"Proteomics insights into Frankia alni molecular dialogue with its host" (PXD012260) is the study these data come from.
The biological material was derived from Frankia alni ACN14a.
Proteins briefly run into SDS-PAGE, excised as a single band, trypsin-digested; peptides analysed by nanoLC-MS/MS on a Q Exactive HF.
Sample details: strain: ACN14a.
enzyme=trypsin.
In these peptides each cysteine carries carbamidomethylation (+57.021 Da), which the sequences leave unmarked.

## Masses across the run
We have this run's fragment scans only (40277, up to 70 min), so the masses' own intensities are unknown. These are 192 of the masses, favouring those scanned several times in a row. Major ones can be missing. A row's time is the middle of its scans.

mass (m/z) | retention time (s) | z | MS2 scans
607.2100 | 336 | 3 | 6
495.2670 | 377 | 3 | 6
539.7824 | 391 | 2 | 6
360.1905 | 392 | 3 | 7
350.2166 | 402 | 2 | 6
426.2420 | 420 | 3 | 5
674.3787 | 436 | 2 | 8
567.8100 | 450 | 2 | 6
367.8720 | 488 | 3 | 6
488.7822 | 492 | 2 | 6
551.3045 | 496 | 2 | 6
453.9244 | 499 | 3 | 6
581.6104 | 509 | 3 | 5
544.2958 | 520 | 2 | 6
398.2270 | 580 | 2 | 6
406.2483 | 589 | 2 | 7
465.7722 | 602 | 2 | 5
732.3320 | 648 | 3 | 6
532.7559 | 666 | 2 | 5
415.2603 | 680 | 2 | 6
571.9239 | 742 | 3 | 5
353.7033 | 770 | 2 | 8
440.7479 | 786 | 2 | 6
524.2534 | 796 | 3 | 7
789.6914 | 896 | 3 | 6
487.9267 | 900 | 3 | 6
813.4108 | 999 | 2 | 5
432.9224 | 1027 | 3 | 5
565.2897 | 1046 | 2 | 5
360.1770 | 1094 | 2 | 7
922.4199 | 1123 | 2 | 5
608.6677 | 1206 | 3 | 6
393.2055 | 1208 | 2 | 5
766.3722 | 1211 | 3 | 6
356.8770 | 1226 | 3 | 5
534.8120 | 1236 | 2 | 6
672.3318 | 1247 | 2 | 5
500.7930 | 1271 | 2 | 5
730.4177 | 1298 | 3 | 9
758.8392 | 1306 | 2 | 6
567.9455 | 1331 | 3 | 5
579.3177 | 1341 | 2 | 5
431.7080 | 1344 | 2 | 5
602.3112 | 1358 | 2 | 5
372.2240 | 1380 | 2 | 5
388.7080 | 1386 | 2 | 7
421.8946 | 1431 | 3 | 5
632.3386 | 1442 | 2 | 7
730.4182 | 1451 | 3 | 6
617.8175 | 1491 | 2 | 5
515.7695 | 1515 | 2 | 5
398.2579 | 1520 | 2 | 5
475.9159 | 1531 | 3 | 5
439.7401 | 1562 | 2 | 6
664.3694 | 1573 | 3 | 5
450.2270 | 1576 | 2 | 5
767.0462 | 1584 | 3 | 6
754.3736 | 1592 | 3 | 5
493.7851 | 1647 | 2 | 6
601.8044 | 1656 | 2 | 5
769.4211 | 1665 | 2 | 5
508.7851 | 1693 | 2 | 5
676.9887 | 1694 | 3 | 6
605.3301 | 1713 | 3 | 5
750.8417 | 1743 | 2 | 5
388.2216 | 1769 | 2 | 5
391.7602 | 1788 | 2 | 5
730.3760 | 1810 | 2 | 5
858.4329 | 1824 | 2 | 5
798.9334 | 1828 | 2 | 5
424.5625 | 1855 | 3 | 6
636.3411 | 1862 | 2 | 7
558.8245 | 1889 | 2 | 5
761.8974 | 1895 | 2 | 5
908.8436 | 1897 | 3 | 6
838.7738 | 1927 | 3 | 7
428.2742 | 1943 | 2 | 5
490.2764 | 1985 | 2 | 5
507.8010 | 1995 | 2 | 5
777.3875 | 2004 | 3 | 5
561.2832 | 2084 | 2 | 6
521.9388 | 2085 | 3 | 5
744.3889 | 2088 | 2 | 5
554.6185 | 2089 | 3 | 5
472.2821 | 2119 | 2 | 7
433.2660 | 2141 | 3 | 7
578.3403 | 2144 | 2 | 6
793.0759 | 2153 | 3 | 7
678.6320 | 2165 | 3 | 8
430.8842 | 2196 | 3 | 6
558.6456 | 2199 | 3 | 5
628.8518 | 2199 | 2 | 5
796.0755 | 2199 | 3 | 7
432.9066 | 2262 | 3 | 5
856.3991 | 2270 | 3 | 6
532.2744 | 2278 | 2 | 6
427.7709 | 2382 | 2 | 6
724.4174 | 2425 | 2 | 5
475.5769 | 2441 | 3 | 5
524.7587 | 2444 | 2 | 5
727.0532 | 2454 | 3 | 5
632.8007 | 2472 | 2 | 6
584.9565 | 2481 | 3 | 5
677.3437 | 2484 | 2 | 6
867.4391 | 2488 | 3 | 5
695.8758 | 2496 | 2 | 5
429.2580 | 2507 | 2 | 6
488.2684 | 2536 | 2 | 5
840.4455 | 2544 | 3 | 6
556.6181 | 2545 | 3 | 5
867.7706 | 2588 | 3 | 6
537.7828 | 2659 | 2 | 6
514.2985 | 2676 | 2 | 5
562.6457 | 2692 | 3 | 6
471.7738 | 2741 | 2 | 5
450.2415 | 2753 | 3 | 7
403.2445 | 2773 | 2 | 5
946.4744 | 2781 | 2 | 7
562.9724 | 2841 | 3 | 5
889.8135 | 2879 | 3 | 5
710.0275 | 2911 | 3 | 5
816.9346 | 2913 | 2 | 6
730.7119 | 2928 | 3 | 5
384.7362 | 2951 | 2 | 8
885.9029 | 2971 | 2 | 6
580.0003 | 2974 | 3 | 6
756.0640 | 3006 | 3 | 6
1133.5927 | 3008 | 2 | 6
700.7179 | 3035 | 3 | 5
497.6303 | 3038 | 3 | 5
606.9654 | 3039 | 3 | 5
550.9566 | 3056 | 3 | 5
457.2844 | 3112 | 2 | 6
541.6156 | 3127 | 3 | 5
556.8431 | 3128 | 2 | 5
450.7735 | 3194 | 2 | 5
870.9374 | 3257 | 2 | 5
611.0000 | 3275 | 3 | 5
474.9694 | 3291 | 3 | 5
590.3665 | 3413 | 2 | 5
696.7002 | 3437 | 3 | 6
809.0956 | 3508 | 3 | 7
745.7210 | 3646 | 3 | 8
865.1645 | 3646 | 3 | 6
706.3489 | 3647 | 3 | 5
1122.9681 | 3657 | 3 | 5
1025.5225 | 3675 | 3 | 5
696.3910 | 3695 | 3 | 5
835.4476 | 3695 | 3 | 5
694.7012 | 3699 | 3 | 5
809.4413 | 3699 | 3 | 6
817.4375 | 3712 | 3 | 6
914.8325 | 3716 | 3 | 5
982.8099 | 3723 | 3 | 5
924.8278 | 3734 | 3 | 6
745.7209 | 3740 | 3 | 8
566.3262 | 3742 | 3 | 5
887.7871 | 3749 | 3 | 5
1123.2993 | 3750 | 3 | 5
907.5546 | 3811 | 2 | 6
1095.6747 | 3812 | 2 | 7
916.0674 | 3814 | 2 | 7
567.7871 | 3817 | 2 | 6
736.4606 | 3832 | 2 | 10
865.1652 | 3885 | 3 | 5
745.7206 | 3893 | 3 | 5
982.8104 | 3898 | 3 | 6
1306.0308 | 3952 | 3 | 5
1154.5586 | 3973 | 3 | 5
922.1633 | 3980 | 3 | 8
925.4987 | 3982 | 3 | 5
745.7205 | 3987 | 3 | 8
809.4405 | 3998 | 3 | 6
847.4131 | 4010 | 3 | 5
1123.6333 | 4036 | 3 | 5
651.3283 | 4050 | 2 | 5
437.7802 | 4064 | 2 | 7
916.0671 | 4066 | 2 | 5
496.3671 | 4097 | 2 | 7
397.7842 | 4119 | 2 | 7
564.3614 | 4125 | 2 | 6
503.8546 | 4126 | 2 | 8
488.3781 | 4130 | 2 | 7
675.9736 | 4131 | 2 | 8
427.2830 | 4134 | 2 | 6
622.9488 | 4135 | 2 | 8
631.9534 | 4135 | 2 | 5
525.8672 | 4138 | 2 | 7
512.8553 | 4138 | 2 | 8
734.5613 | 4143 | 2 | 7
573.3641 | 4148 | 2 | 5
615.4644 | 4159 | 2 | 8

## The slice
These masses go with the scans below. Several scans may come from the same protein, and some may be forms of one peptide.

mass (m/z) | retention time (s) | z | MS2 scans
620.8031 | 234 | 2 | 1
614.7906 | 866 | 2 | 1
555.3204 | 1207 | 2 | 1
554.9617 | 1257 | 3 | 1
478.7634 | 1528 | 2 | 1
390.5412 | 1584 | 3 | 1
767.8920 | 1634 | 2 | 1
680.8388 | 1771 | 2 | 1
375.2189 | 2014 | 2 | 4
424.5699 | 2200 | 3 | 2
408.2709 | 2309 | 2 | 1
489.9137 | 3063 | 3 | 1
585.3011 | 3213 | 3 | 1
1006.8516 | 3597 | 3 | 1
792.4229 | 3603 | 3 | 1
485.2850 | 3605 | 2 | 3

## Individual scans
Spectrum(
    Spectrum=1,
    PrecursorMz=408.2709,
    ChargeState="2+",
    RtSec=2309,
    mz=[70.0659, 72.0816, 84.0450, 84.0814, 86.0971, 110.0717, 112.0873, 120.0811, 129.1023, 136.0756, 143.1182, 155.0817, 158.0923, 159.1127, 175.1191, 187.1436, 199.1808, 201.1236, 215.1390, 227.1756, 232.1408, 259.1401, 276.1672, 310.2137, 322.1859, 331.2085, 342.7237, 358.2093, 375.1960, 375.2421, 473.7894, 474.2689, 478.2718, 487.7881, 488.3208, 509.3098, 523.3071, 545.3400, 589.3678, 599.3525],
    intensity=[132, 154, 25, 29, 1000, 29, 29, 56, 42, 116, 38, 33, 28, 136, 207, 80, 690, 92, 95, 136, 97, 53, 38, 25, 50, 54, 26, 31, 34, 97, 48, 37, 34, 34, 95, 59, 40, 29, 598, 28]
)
Leading candidate: LITLVTR (0.99)
From: ATP-dependent DNA helicase (uvrD, Q0RRK4)
Interpreted peaks:
86.0971,Imm-L/I
199.1808,a2
589.3678,y5
175.1191,y1
72.0816,Imm-V
227.1756,b2
215.1390,int IT
488.3208,y4
201.1236,int VT
187.1436,int IT-CO
259.1401,y2-NH3
276.1672,y2
358.2093,y3-NH3
112.0873,Imm-R-NH3
158.0923,y1-NH3
342.7237,y6-H2O^2
310.2137,b3-H2O

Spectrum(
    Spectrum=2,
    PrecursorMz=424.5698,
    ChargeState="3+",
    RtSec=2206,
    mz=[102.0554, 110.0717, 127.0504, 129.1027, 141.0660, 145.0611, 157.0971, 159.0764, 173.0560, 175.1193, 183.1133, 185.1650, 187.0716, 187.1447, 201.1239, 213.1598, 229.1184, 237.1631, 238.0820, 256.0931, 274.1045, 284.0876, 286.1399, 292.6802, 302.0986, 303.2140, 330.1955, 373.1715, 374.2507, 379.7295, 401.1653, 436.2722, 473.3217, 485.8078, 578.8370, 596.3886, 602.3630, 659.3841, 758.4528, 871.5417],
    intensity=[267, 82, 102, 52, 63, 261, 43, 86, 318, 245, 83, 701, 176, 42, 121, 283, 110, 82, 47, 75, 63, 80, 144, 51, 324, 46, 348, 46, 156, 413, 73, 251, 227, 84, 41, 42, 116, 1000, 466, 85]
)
Leading candidate: no peptide assigned

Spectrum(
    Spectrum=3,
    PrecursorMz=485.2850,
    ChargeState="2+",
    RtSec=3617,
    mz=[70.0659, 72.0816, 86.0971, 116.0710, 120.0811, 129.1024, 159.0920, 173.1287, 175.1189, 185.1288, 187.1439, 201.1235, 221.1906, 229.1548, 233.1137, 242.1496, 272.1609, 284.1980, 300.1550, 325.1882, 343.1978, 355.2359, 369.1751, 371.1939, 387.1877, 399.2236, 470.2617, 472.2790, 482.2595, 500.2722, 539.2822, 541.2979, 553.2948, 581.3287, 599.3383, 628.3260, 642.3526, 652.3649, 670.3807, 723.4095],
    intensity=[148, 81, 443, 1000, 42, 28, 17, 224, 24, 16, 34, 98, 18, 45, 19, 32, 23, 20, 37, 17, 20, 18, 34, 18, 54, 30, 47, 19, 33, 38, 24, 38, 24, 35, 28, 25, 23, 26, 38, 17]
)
Leading candidate: SLADIVAALP (0.99)
From: Coproheme decarboxylase (chdC, Q0RNY3)
Interpreted peaks:
116.0710,y1
86.0971,Imm-L/I
173.1287,a2
70.0659,Imm-P
201.1235,b2
72.0816,Imm-V
387.1877,b4
229.1548,y2
670.3807,b7
500.2722,b5
300.1550,int LAD
581.3287,b6-H2O
369.1751,b4-H2O
482.2595,b5-H2O
242.1496,int VAA
399.2236,int ADIV
599.3383,b6
652.3649,b7-H2O
272.1609,b3
284.1980,int IVA
472.2790,a5
355.2359,int IVAA
723.4095,b8-H2O
185.1288,int LA

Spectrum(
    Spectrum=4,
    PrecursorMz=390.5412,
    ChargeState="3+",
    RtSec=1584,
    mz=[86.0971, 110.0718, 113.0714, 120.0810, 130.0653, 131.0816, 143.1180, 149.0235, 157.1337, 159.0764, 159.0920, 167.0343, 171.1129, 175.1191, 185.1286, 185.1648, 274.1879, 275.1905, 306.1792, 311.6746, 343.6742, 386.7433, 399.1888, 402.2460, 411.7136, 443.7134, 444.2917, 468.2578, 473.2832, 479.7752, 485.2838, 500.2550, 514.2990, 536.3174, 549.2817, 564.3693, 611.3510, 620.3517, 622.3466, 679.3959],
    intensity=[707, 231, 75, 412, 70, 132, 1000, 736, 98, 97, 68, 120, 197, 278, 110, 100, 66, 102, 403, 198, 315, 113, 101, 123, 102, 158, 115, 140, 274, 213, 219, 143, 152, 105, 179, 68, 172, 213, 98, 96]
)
Leading candidate: GLLAEHGIM[Oxidation]GR (0.99)
From: Coproheme decarboxylase (chdC, Q0RNY3)
Interpreted peaks:
143.1180,a2
86.0971,Imm-L/I
343.6742,y6^2
175.1191,y1
110.0718,Imm-H
485.2838,y5-CH4SO
311.6746,y6-CH4SO^2
171.1129,b2
549.2817,y5
443.7134,y8^2
500.2550,y9^2
468.2578,y9-CH4SO^2
411.7136,y8-CH4SO^2
399.1888,y7-H2O^2
622.3466,y6-CH4SO

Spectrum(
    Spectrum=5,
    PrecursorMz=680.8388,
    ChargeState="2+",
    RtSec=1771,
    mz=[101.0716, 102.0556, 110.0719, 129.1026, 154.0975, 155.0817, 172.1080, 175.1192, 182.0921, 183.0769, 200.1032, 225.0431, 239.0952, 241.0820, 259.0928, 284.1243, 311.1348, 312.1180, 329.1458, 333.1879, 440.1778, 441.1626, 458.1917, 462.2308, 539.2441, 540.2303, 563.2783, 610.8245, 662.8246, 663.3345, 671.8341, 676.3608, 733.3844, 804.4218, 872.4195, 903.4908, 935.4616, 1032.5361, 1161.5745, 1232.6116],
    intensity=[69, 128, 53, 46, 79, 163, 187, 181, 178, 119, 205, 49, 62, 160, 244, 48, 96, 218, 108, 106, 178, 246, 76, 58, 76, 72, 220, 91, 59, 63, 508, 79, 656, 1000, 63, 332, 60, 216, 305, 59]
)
Leading candidate: QAEEVAGLTESAR (0.99)
From: Phage shock protein (FRAAL5728, Q0RDV6)
Interpreted peaks:
804.4218,y8
733.3844,y7
671.8341,prec-H2O^2
903.4908,y9
1161.5745,y11
441.1626,b4-NH3
259.0928,int EE
563.2783,y5
312.1180,b3-NH3
1032.5361,y10
200.1032,b2
172.1080,a2
175.1192,y1
440.1778,b4-H2O
182.0921,b2-H2O
241.0820,int EE-H2O
102.0556,Imm-E
183.0769,b2-NH3
329.1458,b3
333.1879,y3
311.1348,b3-H2O
676.3608,y6
458.1917,b4
539.2441,b5-H2O
540.2303,b5-NH3
101.0716,a1
1232.6116,y12
462.2308,y4

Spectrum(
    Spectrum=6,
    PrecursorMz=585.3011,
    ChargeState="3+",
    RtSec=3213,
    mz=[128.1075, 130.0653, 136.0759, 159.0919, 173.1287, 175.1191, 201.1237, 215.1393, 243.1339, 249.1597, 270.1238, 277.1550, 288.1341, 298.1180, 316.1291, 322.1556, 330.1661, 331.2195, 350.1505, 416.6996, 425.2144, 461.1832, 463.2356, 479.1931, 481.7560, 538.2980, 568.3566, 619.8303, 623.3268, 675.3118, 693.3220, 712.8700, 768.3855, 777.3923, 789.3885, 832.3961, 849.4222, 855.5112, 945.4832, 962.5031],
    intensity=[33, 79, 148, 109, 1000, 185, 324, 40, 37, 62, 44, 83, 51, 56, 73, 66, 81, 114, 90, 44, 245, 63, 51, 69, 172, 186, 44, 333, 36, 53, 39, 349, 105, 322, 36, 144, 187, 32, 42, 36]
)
Leading candidate: SLEWYLLPEYERR (0.99)
From: Coproheme decarboxylase (chdC, Q0RNY3)
Interpreted peaks:
173.1287,a2
712.8700,y10^2
619.8303,y9^2
201.1237,b2
777.3923,y11^2
425.2144,y6^2
849.4222,y6
538.2980,y8^2
175.1191,y1
481.7560,y7^2
136.0759,Imm-Y
832.3961,y6-NH3
331.2195,y2
159.0919,Imm-W
768.3855,y11-H2O^2
350.1505,int WY
277.1550,int YL
330.1661,b3
316.1291,int EW
479.1931,int EWY
322.1556,int WY-CO
461.1832,int EWY-H2O
249.1597,int YL-CO
298.1180,int EW-H2O
675.3118,int PEYER
288.1341,int EW-CO
463.2356,int WYL
416.6996,y6-NH3^2
945.4832,y7-NH3
215.1393,int LE-CO
243.1339,int LE
962.5031,y7
623.3268,y4

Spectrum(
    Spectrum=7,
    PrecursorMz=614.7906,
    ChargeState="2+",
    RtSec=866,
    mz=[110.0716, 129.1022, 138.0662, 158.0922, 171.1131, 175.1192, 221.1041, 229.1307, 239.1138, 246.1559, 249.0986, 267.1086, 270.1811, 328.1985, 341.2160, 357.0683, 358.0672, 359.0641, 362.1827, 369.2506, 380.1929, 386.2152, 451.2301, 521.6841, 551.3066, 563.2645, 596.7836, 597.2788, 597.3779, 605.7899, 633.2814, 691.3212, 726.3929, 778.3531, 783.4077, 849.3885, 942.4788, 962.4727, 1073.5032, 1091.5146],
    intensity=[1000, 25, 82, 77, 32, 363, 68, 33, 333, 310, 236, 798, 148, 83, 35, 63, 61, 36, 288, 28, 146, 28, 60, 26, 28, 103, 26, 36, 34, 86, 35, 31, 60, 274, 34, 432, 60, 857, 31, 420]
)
Leading candidate: HELASQGMEAR (0.99)
From: Phage shock protein (FRAAL5728, Q0RDV6)
Interpreted peaks:
110.0716,Imm-H
962.4727,y9
267.1086,b2
849.3885,y8
1091.5146,y10
175.1192,y1
239.1138,a2
246.1559,y2
362.1827,b3-H2O
778.3531,y7
249.0986,b2-H2O
380.1929,b3
563.2645,y5
605.7899,prec-H2O^2
158.0922,y1-NH3
451.2301,b4
229.1307,y2-NH3
691.3212,y6
1073.5032,y10-H2O

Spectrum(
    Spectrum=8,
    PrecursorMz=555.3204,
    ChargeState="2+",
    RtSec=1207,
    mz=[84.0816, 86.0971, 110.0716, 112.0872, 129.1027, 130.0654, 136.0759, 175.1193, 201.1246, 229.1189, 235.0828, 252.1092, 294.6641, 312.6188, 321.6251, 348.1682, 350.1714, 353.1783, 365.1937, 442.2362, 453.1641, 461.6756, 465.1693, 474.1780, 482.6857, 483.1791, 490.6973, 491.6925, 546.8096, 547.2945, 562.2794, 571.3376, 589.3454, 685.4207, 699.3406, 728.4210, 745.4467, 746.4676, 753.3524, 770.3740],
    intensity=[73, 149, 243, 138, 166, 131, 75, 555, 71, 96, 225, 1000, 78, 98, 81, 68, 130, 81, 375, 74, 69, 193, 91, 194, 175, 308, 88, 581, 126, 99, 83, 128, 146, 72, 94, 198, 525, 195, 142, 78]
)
Leading candidate: NHIPAFVRR (0.90)
From: Coproheme decarboxylase (chdC, Q0RNY3)
Interpreted peaks:
252.1092,b2
175.1193,y1
745.4467,y6
365.1937,b3
110.0716,Imm-H
235.0828,b2-NH3
728.4210,y6-NH3
86.0971,Imm-L/I
112.0872,Imm-R-NH3
571.3376,int PAFVR
546.8096,prec-NH3^2
348.1682,b3-NH3

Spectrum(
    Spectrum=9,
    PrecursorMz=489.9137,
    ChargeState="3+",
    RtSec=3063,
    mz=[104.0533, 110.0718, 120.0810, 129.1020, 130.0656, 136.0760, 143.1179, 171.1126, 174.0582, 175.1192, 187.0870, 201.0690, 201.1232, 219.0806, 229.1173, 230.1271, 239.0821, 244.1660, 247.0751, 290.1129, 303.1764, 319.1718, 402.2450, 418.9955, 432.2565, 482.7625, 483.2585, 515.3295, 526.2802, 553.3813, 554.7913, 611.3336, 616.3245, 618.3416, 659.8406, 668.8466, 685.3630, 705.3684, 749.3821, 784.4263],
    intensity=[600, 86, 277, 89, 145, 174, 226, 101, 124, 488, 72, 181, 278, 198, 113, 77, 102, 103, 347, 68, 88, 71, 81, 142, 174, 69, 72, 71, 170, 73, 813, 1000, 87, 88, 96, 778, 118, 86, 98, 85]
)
Leading candidate: MDLGSYVEELRR (0.99)
From: Uncharacterized protein (FRAAL3216, Q0RKU5)
Interpreted peaks:
611.3336,y10^2
554.7913,y9^2
668.8466,y11^2
104.0533,Imm-M
175.1192,y1
247.0751,b2
201.1232,int DL-CO
143.1179,int LG-CO
219.0806,a2
136.0760,Imm-Y
526.2802,y8^2
685.3630,y5-NH3
229.1173,int DL
171.1126,int LG
659.8406,y11-H2O^2
784.4263,y6-NH3
482.7625,y7^2

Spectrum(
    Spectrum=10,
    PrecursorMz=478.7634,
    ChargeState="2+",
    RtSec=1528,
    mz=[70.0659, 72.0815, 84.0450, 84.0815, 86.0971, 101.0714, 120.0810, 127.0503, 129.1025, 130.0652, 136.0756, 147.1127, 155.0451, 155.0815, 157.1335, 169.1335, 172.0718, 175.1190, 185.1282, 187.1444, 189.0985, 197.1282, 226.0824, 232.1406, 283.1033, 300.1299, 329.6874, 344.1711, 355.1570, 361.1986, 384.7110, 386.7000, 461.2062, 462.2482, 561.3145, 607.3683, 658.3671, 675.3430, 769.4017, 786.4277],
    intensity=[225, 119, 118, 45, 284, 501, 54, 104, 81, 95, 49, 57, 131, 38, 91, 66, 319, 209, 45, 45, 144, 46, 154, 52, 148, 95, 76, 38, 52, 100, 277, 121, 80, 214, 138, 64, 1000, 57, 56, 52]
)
Leading candidate: LAPGASLDGR (0.90)
From: Cupin type-2 domain-containing protein (FRAAL4642, Q0RGV2)
Interpreted peaks:
86.0971,Imm-L/I
70.0659,Imm-P
175.1190,y1
386.7000,y8^2
157.1335,a2
675.3430,y7
232.1406,y2
185.1282,b2
Probable co-eluting peptide: GNQPVTWR, charge 2, m/z 479.25; its peaks: b2 172.0718, b3 300.1299, y2 361.1986, y3 462.2482, y4 561.3145, y5 658.3671, y6 786.4277

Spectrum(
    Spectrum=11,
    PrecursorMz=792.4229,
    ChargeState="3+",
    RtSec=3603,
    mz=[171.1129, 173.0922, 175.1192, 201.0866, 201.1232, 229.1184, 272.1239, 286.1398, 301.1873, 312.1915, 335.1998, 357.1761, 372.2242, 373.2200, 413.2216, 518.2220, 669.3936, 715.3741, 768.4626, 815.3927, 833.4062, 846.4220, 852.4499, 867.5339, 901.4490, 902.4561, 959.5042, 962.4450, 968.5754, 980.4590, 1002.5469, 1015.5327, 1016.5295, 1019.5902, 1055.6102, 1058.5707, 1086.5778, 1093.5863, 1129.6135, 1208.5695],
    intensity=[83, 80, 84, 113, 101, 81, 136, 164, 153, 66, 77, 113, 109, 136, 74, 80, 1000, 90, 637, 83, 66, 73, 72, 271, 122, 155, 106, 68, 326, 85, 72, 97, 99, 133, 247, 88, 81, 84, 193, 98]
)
Leading candidate: TPLIDEADALLEGALAKDVYTR isolated at M+1 (0.55) or another sequence or form (0.45)
From: Coproheme decarboxylase (chdC, Q0RNY3), if the peptide is right
Interpreted peaks:
959.5042,b19-H2O^2
175.1192,y1
1093.5863,y10
171.1129,a2
852.4499,y7
312.1915,b3

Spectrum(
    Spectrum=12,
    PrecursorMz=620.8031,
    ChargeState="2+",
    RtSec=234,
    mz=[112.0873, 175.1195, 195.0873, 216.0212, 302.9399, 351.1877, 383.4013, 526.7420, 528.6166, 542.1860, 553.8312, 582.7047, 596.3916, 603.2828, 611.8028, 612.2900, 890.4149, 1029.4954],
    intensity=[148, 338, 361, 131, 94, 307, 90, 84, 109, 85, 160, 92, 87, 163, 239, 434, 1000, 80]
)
Leading candidate: unknown

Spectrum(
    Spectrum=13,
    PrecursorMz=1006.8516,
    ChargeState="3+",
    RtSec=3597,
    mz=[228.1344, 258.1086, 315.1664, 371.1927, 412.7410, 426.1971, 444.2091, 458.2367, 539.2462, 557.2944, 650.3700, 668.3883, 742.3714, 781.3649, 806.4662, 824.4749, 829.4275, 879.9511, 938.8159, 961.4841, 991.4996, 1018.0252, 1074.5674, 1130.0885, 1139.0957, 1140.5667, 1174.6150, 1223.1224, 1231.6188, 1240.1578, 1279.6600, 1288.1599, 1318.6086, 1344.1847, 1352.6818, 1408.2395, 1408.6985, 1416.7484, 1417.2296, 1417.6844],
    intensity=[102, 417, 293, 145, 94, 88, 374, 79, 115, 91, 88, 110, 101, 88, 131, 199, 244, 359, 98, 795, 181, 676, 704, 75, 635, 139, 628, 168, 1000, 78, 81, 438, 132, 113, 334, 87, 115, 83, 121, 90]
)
Leading candidate: SVQELNAELLYTGWSVFAADRPLPADR (0.90)
From: Coproheme decarboxylase (chdC, Q0RNY3)
Interpreted peaks:
1231.6188,y22^2
961.4841,y17^2
1074.5674,y19^2
1018.0252,y18^2
1139.0957,y20^2
1174.6150,y21^2
1288.1599,y23^2
258.1086,int QE
444.2091,b4
879.9511,y16^2
1352.6818,y24^2
315.1664,b3
829.4275,y15^2
824.4749,y7
1223.1224,y22-NH3^2
371.1927,int QEL
806.4662,y7-H2O
1344.1847,y24-NH3^2
228.1344,int VQ
742.3714,b7
412.7410,y7^2
557.2944,b5
426.1971,b4-H2O
1279.6600,y23-NH3^2
458.2367,y4
1130.0885,y20-H2O^2

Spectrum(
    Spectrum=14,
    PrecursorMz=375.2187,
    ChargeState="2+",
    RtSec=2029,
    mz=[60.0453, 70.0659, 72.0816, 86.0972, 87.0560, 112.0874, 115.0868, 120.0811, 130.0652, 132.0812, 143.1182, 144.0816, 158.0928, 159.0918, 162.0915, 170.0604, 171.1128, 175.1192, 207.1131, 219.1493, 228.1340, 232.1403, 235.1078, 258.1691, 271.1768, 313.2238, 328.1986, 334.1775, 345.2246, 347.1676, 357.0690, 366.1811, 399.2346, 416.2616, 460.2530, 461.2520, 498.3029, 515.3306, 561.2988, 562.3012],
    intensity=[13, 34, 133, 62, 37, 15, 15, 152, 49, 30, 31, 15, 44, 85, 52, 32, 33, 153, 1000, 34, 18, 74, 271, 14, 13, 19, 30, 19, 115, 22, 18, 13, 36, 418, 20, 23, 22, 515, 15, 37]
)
Leading candidate: SFVAGLR (0.55) or another sequence or form (0.45)
From: Acetyltransferase (FRAAL1247, Q0RRB2), if the peptide is right
Interpreted peaks:
207.1131,a2
515.3306,y5
416.2616,y4
235.1078,b2
175.1192,y1
120.0811,Imm-F
72.0816,Imm-V
345.2246,y3
86.0972,Imm-L/I
158.0928,y1-NH3
399.2346,y4-NH3
171.1128,int VA
143.1182,int VA-CO
328.1986,y3-NH3
498.3029,y5-NH3
334.1775,b3
228.1340,int VAG
112.0874,Imm-R-NH3
258.1691,y5^2
60.0453,a1
271.1768,y2-NH3

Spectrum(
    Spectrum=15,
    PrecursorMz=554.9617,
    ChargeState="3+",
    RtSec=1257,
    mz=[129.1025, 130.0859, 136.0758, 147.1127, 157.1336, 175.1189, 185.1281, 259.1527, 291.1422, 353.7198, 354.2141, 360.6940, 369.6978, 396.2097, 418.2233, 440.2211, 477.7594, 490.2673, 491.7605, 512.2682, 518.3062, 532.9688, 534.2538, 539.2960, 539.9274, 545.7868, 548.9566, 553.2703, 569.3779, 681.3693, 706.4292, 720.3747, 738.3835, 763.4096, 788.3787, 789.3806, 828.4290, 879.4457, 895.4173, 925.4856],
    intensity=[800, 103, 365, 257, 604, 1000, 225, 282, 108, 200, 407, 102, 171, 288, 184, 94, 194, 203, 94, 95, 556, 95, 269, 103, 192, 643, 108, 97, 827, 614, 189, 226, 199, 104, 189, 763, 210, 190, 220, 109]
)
Leading candidate: HTRLETPFYSGARK (0.90)
From: Coproheme decarboxylase (chdC, Q0RNY3)
Interpreted peaks:
129.1025,y1-H2O
681.3693,y6
518.3062,y5
136.0758,Imm-Y
147.1127,y1
720.3747,b6-H2O
828.4290,y7
738.3835,b6
418.2233,b7^2
369.6978,b6^2
925.4856,y8
548.9566,prec-H2O^3
763.4096,y13^2
130.0859,y1-NH3
360.6940,b6-H2O^2
491.7605,b8^2

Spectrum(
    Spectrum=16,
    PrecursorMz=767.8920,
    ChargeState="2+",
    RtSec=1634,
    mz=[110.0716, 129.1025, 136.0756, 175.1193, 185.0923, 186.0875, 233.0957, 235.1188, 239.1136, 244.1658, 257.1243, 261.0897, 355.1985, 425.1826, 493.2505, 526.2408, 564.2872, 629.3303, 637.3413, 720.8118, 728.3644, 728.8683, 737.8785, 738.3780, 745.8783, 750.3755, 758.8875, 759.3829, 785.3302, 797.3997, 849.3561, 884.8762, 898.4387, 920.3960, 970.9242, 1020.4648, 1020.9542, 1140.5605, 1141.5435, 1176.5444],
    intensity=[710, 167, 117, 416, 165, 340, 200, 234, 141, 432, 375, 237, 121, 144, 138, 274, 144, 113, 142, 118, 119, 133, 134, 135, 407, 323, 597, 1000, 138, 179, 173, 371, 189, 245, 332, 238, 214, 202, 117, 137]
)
Leading candidate: HTRLETPFYSGAR (0.90)
From: Coproheme decarboxylase (chdC, Q0RNY3)
Interpreted peaks:
759.3829,prec-NH3^2
110.0716,Imm-H
758.8875,prec-H2O^2
175.1193,y1
1140.5605,y10
898.4387,y8
797.3997,y7
564.2872,b9-H2O^2
637.3413,b5
239.1136,b2
738.3780,b6
136.0756,Imm-Y

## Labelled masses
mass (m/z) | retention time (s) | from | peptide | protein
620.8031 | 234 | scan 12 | unassigned | -
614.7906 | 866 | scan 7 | HELASQGMEAR | Phage shock protein (Q0RDV6)
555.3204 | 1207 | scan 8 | NHIPAFVRR | chdC
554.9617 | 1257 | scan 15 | HTRLETPFYSGARK | chdC
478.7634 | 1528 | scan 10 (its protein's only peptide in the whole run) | LAPGASLDGR | Cupin type-2 domain-containing protein (Q0RGV2) (rests on one peptide)
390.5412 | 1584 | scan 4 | GLLAEHGIM[Oxidation]GR | chdC
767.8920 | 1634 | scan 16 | HTRLETPFYSGAR | chdC
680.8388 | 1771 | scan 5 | QAEEVAGLTESAR | Phage shock protein (Q0RDV6)
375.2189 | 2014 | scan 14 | SFVAGLR (uncertain) | Acetyltransferase (Q0RRB2), if the peptide is right
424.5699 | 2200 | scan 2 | unassigned | -
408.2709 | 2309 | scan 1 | LITLVTR | uvrD
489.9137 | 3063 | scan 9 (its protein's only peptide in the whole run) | MDLGSYVEELRR | Uncharacterized protein (Q0RKU5) (rests on one peptide)
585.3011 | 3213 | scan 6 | SLEWYLLPEYERR | chdC
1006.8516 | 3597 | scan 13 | SVQELNAELLYTGWSVFAADRPLPADR | chdC
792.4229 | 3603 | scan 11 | TPLIDEADALLEGALAKDVYTR isolated at M+1 (uncertain) | chdC, if the peptide is right
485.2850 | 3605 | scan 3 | SLADIVAALP | chdC

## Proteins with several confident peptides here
- Scans 3, 4, 6, 8, 13, 15 and 16: 7 peptides of Coproheme decarboxylase (chdC, Q0RNY3). These scans cover residues 13-39, 121-129, 144-167 and 214-237 of its 237 residues. Scan 11 may belong here too.
- Scans 5 and 7: 2 peptides of Phage shock protein (FRAAL5728, Q0RDV6). These scans cover residues 65-77 and 204-214 of its 311 residues.